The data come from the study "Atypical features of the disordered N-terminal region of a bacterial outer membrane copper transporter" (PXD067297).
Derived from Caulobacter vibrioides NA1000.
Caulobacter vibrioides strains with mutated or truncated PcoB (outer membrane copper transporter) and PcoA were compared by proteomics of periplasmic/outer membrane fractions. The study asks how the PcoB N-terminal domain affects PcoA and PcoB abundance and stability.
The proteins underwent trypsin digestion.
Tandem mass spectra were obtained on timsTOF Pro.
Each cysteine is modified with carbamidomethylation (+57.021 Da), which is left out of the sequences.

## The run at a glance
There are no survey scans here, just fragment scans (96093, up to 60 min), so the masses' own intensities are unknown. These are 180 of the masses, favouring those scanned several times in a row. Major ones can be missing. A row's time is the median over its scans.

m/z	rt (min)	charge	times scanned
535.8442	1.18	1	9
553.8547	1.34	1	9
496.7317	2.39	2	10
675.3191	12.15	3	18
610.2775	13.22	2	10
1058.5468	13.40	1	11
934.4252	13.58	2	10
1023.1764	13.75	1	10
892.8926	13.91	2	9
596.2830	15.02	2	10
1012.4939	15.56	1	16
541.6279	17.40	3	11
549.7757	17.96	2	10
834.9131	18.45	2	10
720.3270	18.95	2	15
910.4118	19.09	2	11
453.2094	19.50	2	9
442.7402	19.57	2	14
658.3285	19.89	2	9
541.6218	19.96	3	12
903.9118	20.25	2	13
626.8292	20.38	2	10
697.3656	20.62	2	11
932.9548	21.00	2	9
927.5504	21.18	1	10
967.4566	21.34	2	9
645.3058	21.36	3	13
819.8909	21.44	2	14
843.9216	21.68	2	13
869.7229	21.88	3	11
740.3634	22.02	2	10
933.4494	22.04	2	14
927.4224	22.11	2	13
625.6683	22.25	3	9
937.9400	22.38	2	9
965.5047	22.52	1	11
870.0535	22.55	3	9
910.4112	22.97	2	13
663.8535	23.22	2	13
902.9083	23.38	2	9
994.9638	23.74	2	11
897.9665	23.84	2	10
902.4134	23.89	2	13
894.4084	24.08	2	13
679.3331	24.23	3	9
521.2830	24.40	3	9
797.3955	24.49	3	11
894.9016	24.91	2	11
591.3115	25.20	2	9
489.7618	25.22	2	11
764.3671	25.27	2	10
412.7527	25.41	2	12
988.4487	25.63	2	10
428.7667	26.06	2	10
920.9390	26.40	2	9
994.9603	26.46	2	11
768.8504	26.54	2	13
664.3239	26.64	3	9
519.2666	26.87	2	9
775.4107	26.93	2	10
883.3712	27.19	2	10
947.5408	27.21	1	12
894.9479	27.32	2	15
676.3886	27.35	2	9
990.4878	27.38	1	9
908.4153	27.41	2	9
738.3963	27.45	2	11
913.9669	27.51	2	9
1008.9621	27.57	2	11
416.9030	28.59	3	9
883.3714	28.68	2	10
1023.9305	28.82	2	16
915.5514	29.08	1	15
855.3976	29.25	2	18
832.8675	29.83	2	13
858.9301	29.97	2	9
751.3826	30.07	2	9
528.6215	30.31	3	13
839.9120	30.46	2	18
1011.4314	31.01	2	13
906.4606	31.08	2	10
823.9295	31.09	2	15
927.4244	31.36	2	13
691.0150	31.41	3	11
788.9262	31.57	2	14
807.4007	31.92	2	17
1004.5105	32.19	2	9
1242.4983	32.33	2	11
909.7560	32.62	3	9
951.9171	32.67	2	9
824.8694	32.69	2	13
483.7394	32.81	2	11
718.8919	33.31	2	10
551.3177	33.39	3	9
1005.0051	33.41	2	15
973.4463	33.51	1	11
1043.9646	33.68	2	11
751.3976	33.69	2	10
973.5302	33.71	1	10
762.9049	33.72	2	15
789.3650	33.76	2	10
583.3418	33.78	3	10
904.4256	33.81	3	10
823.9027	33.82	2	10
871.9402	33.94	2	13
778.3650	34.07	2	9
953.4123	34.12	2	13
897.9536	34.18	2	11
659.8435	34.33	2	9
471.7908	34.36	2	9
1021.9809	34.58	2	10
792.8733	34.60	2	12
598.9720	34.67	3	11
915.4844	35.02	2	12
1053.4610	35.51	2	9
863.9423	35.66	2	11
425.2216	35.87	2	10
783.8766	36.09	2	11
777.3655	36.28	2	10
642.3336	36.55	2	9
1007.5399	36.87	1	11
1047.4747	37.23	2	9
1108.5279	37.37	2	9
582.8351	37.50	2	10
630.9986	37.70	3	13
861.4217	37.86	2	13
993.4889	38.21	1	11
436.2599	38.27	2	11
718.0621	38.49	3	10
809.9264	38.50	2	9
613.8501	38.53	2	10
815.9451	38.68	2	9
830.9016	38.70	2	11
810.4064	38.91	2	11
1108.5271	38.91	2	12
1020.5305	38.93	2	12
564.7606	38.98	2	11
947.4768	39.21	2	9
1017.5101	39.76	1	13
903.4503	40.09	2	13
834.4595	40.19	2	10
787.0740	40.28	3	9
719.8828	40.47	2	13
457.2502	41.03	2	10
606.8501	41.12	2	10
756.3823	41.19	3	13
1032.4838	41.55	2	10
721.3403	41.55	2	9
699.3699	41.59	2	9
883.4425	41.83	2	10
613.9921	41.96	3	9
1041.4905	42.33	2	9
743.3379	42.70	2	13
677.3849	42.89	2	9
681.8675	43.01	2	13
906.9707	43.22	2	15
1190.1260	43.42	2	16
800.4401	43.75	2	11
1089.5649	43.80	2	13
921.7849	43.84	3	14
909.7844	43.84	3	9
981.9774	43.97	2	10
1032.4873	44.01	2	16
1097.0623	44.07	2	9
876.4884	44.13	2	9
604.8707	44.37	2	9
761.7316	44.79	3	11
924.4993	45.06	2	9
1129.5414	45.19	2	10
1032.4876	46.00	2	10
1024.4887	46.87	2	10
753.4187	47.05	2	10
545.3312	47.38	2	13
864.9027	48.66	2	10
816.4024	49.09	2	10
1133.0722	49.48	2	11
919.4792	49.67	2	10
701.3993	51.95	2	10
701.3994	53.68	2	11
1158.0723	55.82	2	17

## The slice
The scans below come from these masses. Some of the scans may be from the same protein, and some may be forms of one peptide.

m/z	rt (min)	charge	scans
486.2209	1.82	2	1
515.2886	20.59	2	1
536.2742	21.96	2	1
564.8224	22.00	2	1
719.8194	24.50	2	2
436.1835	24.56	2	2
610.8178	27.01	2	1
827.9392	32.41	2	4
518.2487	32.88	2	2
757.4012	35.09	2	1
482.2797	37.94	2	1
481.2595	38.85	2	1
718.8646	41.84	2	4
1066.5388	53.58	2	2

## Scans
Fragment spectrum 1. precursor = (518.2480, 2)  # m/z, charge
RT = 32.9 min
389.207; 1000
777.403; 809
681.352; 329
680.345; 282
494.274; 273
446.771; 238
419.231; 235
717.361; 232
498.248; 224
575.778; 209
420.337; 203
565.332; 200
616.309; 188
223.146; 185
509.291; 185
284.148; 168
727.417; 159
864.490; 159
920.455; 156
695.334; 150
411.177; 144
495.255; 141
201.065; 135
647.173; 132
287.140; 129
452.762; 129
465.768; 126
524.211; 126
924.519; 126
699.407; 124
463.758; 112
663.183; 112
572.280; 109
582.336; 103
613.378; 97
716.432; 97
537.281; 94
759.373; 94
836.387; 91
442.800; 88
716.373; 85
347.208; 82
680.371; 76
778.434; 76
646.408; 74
Best candidate: EEPWFTAR, probability 0.98
Protein: Glutathione S-transferase (CCNA_02394, A0A0H3C8Y8)
Ions assigned: 389.207 = y6++, 777.403 = y6, 680.345 = y5, 494.274 = y4, 524.211 = b4-H2O, 347.208 = y3

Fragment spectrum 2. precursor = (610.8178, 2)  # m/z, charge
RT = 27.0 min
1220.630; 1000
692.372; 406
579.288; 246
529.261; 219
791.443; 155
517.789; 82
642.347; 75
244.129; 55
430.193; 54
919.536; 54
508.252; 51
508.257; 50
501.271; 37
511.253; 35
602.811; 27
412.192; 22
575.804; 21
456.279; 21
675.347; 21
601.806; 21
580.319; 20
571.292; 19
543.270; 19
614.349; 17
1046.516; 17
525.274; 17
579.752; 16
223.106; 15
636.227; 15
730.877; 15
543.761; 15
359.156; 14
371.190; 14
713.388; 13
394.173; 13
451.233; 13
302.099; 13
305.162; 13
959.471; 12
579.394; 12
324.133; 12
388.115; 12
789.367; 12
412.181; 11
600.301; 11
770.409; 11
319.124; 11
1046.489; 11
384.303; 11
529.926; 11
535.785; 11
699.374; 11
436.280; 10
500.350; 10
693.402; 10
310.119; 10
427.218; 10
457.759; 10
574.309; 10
Best candidate: ADDKVLAGFER, probability 0.99
Protein: Esterase lipase family protein (CCNA_00037, A0A0H3C2K6)
Ions assigned: 1220.630 = parent, 692.372 = y6, 579.288 = y5, 529.261 = b5, 791.443 = y7, 517.789 = y9++, 642.347 = b6, 244.129 = DK internal, 430.193 = b4, 919.536 = y8, 508.252 = y4, 501.271 = a5, 511.253 = b5-H2O, 675.347 = y6-NH3, 601.806 = parent-H2O++, 614.349 = a6, 1046.516 = b10, 359.156 = DDK internal, 713.388 = b7, 451.233 = y3, 302.099 = b3, 412.181 = b4-H2O, 770.409 = b8

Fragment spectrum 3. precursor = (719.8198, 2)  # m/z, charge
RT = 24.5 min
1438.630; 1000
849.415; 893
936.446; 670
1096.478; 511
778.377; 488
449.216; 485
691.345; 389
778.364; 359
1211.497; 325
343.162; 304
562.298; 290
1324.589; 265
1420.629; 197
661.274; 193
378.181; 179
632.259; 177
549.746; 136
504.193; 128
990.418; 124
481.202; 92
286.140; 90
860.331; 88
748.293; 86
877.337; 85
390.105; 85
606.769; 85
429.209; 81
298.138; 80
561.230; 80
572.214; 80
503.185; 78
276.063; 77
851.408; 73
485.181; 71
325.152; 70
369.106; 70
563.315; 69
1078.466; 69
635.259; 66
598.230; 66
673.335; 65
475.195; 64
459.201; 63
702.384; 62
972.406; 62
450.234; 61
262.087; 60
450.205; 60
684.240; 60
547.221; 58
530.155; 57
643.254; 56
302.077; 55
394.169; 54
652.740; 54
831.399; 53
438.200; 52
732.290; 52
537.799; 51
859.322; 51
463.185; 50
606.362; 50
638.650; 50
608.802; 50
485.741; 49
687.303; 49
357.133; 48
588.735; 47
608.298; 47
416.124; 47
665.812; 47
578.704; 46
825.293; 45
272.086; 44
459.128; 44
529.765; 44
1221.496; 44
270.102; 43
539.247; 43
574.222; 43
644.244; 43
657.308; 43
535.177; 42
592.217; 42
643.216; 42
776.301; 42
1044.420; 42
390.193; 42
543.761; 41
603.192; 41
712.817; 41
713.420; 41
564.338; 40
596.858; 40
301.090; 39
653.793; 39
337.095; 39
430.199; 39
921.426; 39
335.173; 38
Best candidate: GGLDCSASEIACAK, probability 0.50; or GGLDCSASELACAK, probability 0.50
The sequence fits with Ile and with Leu.
Protein: Esterase lipase family protein (CCNA_00037, A0A0H3C2K6)
Ions assigned (best match): 1438.630 = parent, 849.415 = y8, 936.446 = y9, 1096.478 = y10, 778.377 = y7, 449.216 = y4, 691.345 = y6, 1211.497 = y11, 343.162 = b4, 562.298 = y5, 1324.589 = y12, 378.181 = y3, 990.418 = b10, 286.140 = GLD internal, 748.293 = b8, 877.337 = b9, 572.214 = b6-H2O, 276.063 = DC internal, 485.181 = b5-H2O, 325.152 = b4-H2O, 1078.466 = y10-H2O, 673.335 = y6-H2O, 972.406 = b10-H2O, 643.254 = b7-H2O, 831.399 = y8-H2O, 859.322 = b9-H2O, 1221.496 = b12, 653.793 = y12-H2O++

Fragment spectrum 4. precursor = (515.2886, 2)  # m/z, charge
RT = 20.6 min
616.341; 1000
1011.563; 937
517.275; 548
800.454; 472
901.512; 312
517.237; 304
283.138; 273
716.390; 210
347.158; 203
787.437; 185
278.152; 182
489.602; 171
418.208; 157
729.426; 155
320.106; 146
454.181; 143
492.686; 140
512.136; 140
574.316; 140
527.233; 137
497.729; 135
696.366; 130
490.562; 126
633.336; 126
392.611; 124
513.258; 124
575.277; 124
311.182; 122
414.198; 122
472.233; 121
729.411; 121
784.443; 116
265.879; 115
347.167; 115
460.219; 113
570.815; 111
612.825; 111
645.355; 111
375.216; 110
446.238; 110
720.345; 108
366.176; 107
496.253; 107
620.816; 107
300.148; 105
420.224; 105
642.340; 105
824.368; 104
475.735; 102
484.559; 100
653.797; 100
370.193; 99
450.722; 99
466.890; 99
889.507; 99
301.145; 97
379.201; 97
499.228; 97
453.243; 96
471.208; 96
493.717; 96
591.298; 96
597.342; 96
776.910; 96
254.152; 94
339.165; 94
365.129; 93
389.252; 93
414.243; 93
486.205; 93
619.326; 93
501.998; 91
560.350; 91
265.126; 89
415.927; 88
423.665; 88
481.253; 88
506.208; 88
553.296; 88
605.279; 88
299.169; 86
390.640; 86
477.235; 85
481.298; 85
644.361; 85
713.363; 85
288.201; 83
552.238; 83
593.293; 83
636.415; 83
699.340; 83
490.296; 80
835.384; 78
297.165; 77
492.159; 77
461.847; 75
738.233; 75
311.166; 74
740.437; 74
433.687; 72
Best candidate: QTAIVVADGR, probability 0.99
Protein: Trypsin-like peptidase (CCNA_00135, A0A0H3C3U5)
Ions assigned: 616.341 = y6, 517.275 = y5, 800.454 = y8, 901.512 = y9, 283.138 = b3-H2O, 418.208 = y4, 729.426 = y7, 347.167 = y3

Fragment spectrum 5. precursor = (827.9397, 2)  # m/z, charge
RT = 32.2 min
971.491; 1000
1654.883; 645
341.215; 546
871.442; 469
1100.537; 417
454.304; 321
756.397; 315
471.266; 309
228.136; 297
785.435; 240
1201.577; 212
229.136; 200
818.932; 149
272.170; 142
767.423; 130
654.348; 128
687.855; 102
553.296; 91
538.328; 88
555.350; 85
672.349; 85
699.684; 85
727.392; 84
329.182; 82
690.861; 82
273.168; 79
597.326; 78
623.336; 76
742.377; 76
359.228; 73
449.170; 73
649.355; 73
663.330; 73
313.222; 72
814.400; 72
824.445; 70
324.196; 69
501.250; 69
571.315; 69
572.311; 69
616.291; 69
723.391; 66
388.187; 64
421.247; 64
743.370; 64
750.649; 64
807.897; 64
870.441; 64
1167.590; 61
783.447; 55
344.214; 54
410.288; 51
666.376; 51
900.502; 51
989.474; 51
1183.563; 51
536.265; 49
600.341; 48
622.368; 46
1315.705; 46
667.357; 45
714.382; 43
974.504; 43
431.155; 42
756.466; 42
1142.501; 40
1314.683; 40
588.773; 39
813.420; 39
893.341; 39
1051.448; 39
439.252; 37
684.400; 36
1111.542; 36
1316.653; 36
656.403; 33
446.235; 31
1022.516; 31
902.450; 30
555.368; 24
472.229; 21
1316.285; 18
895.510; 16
Best candidate: INLITETGGPSTGAAPR, probability 0.99
Protein: TolR protein (tolR, A0A0H3CEM6)
Ions assigned: 971.491 = y11, 1654.883 = parent, 341.215 = b3, 1100.537 = y12, 454.304 = b4, 756.397 = y8, 471.266 = y5, 228.136 = b2, 785.435 = b7, 1201.577 = y13, 818.932 = parent-H2O++, 272.170 = y2, 767.423 = b7-H2O, 538.328 = b5-NH3, 555.350 = b5, 313.222 = a3, 824.445 = b8-H2O, 324.196 = b3-NH3, 572.311 = y6, 870.441 = y10, 1167.590 = b12-NH3, 666.376 = b6-H2O, 1183.563 = y13-H2O, 667.357 = b6-NH3, 714.382 = y15++, 1314.683 = y14, 813.420 = y9, 684.400 = b6

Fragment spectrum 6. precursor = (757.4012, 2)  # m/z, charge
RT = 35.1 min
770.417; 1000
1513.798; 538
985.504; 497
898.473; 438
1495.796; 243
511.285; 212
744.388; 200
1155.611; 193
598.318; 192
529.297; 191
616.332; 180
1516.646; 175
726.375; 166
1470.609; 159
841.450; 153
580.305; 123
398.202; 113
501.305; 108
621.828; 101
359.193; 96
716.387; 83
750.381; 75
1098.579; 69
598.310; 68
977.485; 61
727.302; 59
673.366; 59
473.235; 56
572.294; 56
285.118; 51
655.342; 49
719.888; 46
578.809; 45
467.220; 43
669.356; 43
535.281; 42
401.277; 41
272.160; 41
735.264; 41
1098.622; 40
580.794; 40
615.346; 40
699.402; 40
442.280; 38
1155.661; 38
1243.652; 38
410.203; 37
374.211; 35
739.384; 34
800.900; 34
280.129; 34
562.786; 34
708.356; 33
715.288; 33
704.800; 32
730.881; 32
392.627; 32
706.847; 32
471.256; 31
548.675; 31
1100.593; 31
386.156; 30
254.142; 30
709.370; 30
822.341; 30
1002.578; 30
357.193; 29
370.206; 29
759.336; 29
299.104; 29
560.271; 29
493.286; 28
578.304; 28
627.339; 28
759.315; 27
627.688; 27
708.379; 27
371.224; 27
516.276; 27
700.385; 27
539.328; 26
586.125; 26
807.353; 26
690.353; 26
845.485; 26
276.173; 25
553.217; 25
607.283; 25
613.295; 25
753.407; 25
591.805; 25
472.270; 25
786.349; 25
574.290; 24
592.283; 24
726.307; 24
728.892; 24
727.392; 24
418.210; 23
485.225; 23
Best candidate: GTLSGLSGAPALDAAGR, probability 0.99
Protein: Trypsin-like peptidase (CCNA_00135, A0A0H3C3U5)
Ions assigned: 770.417 = y8, 1513.798 = parent, 985.504 = y11, 898.473 = y10, 511.285 = b6-H2O, 744.388 = b9, 1155.611 = y13, 598.318 = b7-H2O, 529.297 = b6, 616.332 = b7, 726.375 = b9-H2O, 841.450 = b10, 398.202 = b5-H2O, 501.305 = a6, 621.828 = y14++, 359.193 = b4, 1098.579 = y12, 673.366 = y7, 655.342 = b8-H2O, 719.888 = y16-H2O++, 669.356 = y15-H2O++, 272.160 = b3, 374.211 = y4, 357.193 = y4-NH3, 578.304 = y13++, 728.892 = y16++

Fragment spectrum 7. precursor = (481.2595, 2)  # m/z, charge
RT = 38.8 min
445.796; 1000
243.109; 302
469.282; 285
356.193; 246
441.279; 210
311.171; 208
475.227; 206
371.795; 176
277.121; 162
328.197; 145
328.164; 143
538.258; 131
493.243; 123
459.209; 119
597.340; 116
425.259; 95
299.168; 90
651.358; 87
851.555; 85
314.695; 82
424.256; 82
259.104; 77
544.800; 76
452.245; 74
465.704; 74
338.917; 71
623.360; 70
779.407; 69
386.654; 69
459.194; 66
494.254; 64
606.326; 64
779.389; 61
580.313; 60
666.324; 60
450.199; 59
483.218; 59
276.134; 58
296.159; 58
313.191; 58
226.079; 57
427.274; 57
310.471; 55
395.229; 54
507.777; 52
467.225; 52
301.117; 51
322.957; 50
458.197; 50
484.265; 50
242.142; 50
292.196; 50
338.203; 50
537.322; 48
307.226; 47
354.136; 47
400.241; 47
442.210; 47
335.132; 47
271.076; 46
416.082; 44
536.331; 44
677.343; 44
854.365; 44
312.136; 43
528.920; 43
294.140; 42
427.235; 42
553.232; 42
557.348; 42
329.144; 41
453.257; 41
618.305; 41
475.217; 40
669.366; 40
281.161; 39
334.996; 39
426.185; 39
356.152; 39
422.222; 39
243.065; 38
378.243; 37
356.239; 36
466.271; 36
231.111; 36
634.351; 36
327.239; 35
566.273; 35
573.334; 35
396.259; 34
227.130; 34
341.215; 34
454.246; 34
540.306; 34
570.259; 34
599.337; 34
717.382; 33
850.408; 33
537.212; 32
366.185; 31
Best candidate: GGQLIQAQF, probability 0.99
Protein: DegP/HtrA-family serine protease (CCNA_01341, A0A0H3C696)
Ions assigned: 243.109 = b3, 469.282 = b5, 356.193 = b4, 277.121 = y2-NH3, 328.197 = a4, 328.164 = QAQ internal, 493.243 = y4, 597.340 = b6, 651.358 = b7-NH3, 452.245 = b5-NH3, 779.407 = b8-NH3, 606.326 = y5, 580.313 = b6-NH3, 276.134 = y2-H2O, 313.191 = IQA internal, 226.079 = b3-NH3, 294.140 = y2

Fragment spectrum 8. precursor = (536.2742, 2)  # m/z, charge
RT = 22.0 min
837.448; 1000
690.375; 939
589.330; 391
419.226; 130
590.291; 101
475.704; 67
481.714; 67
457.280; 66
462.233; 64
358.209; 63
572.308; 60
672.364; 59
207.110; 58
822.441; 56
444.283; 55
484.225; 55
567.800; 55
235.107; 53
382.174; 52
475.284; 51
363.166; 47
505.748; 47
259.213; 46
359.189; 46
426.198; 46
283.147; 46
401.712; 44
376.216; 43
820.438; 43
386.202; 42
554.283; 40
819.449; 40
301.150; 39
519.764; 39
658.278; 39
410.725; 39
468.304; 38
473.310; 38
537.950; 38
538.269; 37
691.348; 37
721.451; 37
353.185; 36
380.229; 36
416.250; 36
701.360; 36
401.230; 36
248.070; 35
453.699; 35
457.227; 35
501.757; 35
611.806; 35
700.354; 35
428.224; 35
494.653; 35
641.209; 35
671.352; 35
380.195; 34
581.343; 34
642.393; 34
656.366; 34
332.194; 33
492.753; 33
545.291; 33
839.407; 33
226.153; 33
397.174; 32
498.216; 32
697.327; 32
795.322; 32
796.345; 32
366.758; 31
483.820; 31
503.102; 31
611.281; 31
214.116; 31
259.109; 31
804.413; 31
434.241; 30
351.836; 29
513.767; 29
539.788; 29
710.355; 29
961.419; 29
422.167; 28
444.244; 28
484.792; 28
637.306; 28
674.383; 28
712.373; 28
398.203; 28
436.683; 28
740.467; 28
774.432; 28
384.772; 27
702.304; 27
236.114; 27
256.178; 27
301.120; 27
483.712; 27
Best candidate: AYFTNVQTK, probability 0.99
Protein: Aminobenzoyl-glutamate utilization protein B (CCNA_01625, A0A0H3C7W5)
Ions assigned: 837.448 = y7, 690.375 = y6, 589.330 = y5, 419.226 = y7++, 457.280 = y4-H2O, 462.233 = FTNV internal, 358.209 = y3-H2O, 572.308 = y5-NH3, 672.364 = y6-H2O, 207.110 = a2, 235.107 = b2, 382.174 = b3, 475.284 = y4, 363.166 = FTN internal, 359.189 = y3-NH3, 376.216 = y3, 214.116 = NV internal

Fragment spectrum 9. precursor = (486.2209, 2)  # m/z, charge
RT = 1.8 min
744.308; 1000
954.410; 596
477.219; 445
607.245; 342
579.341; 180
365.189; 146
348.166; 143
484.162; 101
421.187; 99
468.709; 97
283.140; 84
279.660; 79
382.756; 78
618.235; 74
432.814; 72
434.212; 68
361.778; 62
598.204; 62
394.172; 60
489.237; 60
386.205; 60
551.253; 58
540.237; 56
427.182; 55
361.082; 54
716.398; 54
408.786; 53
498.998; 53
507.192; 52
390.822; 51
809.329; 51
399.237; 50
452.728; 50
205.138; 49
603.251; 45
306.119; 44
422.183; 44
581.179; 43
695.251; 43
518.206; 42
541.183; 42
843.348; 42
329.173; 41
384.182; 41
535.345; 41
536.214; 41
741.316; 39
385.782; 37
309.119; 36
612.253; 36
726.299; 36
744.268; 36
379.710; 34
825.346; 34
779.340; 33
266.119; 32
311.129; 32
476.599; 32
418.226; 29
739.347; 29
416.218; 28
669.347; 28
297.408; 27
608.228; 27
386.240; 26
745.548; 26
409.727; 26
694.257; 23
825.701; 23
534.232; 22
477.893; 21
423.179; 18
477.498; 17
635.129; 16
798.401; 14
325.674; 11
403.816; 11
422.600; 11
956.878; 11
Best candidate: QVHADCGGK, probability 0.99
Protein: Esterase lipase family protein (CCNA_00037, A0A0H3C2K6)
Ions assigned: 744.308 = y7, 477.219 = parent-H2O++, 607.245 = y6, 365.189 = b3, 348.166 = b3-NH3, 484.162 = HADC internal, 421.187 = y4, 551.253 = b5, 518.206 = y5-H2O, 536.214 = y5, 726.299 = y7-H2O, 825.346 = b8, 418.226 = b4-H2O, 694.257 = b6-NH3, 534.232 = b5-NH3

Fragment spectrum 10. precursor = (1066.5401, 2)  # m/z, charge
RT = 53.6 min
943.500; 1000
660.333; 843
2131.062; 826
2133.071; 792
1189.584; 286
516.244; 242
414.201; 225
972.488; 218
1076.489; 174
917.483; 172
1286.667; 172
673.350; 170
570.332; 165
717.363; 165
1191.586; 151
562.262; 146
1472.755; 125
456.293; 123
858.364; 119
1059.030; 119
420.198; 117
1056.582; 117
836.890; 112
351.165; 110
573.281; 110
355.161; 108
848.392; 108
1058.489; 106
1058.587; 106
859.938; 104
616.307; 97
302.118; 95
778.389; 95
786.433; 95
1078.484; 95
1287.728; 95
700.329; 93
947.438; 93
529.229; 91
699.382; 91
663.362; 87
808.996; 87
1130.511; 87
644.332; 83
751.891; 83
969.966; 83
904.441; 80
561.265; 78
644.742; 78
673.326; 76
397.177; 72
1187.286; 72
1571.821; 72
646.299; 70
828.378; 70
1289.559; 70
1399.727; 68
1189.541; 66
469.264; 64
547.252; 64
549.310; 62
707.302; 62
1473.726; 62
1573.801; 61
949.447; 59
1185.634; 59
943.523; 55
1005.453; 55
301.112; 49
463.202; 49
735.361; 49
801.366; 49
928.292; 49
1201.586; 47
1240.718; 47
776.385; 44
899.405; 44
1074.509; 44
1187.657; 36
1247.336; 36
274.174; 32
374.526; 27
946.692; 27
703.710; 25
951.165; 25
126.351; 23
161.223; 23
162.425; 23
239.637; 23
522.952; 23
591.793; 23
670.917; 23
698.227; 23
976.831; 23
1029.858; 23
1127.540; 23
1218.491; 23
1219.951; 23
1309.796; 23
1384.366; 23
Best candidate: DGQIFVGETEIPFENLAPR, probability 0.99
Protein: TolR protein (tolR, A0A0H3CEM6)
Ions assigned: 943.500 = y8, 660.333 = b6, 1189.584 = b11, 414.201 = b4, 1076.489 = b10, 1286.667 = y11, 570.332 = y5, 717.363 = b7, 1472.755 = y13, 456.293 = y4, 1056.582 = y9, 1058.489 = b10-H2O, 859.938 = y15++, 700.329 = b7-NH3, 947.438 = b9, 699.382 = y6, 561.265 = b5, 397.177 = b4-NH3, 1571.821 = y14, 828.378 = b8-H2O, 1185.634 = y10, 301.112 = b3

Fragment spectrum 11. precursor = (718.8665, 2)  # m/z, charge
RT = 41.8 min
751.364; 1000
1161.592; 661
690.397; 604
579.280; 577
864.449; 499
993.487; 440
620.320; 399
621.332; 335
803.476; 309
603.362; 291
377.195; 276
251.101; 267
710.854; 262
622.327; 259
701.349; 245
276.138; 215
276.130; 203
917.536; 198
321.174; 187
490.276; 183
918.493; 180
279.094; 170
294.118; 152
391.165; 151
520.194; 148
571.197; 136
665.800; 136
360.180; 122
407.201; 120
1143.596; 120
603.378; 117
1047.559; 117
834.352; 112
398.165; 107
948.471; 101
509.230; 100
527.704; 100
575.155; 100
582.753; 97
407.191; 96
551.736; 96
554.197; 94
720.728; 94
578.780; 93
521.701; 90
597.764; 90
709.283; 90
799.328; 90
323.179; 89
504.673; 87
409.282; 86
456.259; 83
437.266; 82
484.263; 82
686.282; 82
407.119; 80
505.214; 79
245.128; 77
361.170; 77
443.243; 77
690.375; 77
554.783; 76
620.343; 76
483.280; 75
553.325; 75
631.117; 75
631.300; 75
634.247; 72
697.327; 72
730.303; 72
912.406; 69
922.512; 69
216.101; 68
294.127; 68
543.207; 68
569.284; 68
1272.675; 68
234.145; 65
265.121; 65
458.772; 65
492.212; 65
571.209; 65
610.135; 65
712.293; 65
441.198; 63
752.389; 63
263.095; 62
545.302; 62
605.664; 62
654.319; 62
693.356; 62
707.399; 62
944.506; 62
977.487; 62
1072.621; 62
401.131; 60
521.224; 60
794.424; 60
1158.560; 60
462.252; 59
Best candidate: FQDENLSLIAMR, probability 0.99
Protein: Esterase lipase family protein (CCNA_00037, A0A0H3C2K6)
Ions assigned: 1161.592 = y10, 690.397 = y6, 803.476 = y7, 603.362 = y5, 377.195 = y3, 276.138 = b2, 917.536 = y8, 490.276 = y4, 391.165 = b3, 520.194 = b4, 1143.596 = y10-H2O, 834.352 = b7, 634.247 = b5, 730.303 = b6-NH3
Looks chimeric with: DYYELMGEISSK (2+), giving 234.145 = y2, 279.094 = b2, 321.174 = y3, 620.320 = y6, 751.364 = y7, 864.449 = y8, 993.487 = y9

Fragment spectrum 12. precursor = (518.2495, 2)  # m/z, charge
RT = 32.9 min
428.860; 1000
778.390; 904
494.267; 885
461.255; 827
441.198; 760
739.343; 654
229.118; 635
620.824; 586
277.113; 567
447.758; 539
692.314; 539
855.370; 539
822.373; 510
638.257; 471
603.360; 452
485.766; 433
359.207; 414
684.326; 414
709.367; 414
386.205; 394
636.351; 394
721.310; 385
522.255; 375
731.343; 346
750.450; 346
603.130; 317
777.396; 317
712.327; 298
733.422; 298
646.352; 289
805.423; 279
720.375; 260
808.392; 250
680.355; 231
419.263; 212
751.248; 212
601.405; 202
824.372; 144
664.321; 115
Same precursor as scan 1 and at about the same time. The peaks in common include that scan's y4, y5 and y6.
Best candidate: EEPWFTAR, probability 0.90
Protein: Glutathione S-transferase (CCNA_02394, A0A0H3C8Y8)
Ions assigned: 494.267 = y4, 777.396 = y6, 680.355 = y5

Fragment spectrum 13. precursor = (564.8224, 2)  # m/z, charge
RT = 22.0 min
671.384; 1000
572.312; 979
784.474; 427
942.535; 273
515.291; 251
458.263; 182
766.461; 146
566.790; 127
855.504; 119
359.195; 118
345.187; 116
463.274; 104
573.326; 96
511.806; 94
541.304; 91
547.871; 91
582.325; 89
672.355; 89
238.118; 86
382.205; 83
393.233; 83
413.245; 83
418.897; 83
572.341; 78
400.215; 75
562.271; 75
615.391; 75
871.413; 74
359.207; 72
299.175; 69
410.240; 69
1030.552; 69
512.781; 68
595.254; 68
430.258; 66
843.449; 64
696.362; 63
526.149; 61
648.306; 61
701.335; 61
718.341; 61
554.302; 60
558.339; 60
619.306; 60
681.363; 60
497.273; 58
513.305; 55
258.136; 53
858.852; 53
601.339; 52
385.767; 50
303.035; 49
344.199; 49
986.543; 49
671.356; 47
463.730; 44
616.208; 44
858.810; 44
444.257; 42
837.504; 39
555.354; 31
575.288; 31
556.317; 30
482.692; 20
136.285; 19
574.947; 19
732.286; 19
Best candidate: VSSAIVGTAAPR, probability 0.99
Protein: Aminobenzoyl-glutamate utilization protein B (CCNA_01625, A0A0H3C7W5)
Ions assigned: 671.384 = y7, 572.312 = y6, 784.474 = y8, 942.535 = y10, 515.291 = y5, 458.263 = b5, 766.461 = y8-H2O, 855.504 = y9, 359.195 = SSAI internal, 554.302 = y6-H2O, 497.273 = y5-H2O, 837.504 = y9-H2O, 556.317 = parent-NH3++

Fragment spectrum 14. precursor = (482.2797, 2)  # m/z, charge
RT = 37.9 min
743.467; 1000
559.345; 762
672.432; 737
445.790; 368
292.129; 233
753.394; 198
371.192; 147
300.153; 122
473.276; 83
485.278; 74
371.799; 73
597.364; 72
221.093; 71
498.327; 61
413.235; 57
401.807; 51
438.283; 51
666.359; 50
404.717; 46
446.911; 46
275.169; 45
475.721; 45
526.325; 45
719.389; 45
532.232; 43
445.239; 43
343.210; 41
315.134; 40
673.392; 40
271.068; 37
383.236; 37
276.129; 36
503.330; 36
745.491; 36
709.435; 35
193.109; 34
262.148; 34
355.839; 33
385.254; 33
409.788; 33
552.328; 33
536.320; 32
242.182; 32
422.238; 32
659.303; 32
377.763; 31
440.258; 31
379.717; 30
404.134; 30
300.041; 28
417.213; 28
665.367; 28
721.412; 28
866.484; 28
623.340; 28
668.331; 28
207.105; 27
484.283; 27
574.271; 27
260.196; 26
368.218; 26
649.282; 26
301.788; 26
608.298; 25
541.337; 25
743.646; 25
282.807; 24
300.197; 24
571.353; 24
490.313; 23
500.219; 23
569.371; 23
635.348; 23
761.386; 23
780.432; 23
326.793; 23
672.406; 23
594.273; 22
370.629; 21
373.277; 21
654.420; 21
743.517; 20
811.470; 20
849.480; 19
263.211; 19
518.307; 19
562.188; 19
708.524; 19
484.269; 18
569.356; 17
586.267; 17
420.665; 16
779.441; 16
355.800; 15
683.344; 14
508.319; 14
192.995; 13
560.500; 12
Best candidate: GYAIGEILK, probability 0.99
Protein: Esterase lipase family protein (CCNA_00037, A0A0H3C2K6)
Ions assigned: 743.467 = y7, 559.345 = y5, 672.432 = y6, 292.129 = b3, 371.192 = AIGE internal, 300.153 = IGE internal, 473.276 = parent-H2O++, 221.093 = b2, 260.196 = y2, 541.337 = y5-H2O, 373.277 = y3, 654.420 = y6-H2O

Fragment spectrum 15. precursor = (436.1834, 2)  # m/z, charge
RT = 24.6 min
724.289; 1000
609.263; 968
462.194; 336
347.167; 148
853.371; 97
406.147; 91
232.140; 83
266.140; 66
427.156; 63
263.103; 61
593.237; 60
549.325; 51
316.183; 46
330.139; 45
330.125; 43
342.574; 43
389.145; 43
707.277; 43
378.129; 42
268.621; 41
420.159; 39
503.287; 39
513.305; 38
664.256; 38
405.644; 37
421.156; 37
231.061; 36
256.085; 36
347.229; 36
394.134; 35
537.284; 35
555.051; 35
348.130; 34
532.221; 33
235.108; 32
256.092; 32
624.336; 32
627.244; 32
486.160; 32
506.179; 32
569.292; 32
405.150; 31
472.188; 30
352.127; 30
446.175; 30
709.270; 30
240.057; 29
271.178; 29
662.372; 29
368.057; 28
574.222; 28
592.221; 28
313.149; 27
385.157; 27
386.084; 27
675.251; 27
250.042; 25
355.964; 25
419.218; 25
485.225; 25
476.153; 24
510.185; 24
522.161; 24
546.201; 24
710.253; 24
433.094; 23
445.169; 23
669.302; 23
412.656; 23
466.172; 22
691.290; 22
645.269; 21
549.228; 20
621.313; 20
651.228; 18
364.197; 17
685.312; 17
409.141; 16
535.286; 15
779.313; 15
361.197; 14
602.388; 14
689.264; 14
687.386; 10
Best candidate: FDFDDGR, probability 0.99
Protein: Esterase lipase family protein (CCNA_00037, A0A0H3C2K6)
Ions assigned: 724.289 = y6, 609.263 = y5, 462.194 = y4, 347.167 = y3, 232.140 = y2, 263.103 = b2, 330.139 = y3-NH3, 378.129 = DFD internal, 231.061 = DD internal, 235.108 = a2, 445.169 = y4-NH3

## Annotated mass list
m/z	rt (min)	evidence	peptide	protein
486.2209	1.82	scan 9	QVHADCGGK	Esterase lipase family protein (A0A0H3C2K6)
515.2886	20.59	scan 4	QTAIVVADGR	Trypsin-like peptidase (A0A0H3C3U5)
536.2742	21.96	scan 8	AYFTNVQTK	Aminobenzoyl-glutamate utilization protein B (A0A0H3C7W5)
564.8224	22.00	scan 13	VSSAIVGTAAPR	Aminobenzoyl-glutamate utilization protein B (A0A0H3C7W5)
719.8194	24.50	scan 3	GGLDCSASEIACAK (I or L uncertain)	Esterase lipase family protein (A0A0H3C2K6)
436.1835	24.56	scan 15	FDFDDGR	Esterase lipase family protein (A0A0H3C2K6)
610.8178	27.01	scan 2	ADDKVLAGFER	Esterase lipase family protein (A0A0H3C2K6)
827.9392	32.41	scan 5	INLITETGGPSTGAAPR	tolR
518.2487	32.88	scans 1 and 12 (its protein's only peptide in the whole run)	EEPWFTAR	Glutathione S-transferase (A0A0H3C8Y8) (rests on one peptide)
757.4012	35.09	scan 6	GTLSGLSGAPALDAAGR	Trypsin-like peptidase (A0A0H3C3U5)
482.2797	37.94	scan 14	GYAIGEILK	Esterase lipase family protein (A0A0H3C2K6)
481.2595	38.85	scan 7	GGQLIQAQF	DegP/HtrA-family serine protease (A0A0H3C696)
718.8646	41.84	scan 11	FQDENLSLIAMR	Esterase lipase family protein (A0A0H3C2K6)
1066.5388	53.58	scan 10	DGQIFVGETEIPFENLAPR	tolR

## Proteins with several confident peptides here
- Scans 2, 3, 9, 11, 14 and 15: 6 peptides of Esterase lipase family protein (CCNA_00037, A0A0H3C2K6). These scans cover residues 2-19, 76-84, 113-121, 160-173 and 176-187 of its 262 residues.
- Scans 4 and 6: 2 peptides of Trypsin-like peptidase (CCNA_00135, A0A0H3C3U5). These scans cover residues 93-102 and 191-207 of its 277 residues.
- Scans 5 and 10: 2 peptides of TolR protein (tolR, A0A0H3CEM6). These scans cover residues 83-101 and 142-158 of its 172 residues.
- Scans 8 and 13: 2 peptides of Aminobenzoyl-glutamate utilization protein B (CCNA_01625, A0A0H3C7W5). These scans cover residues 323-334 and 468-476 of its 539 residues.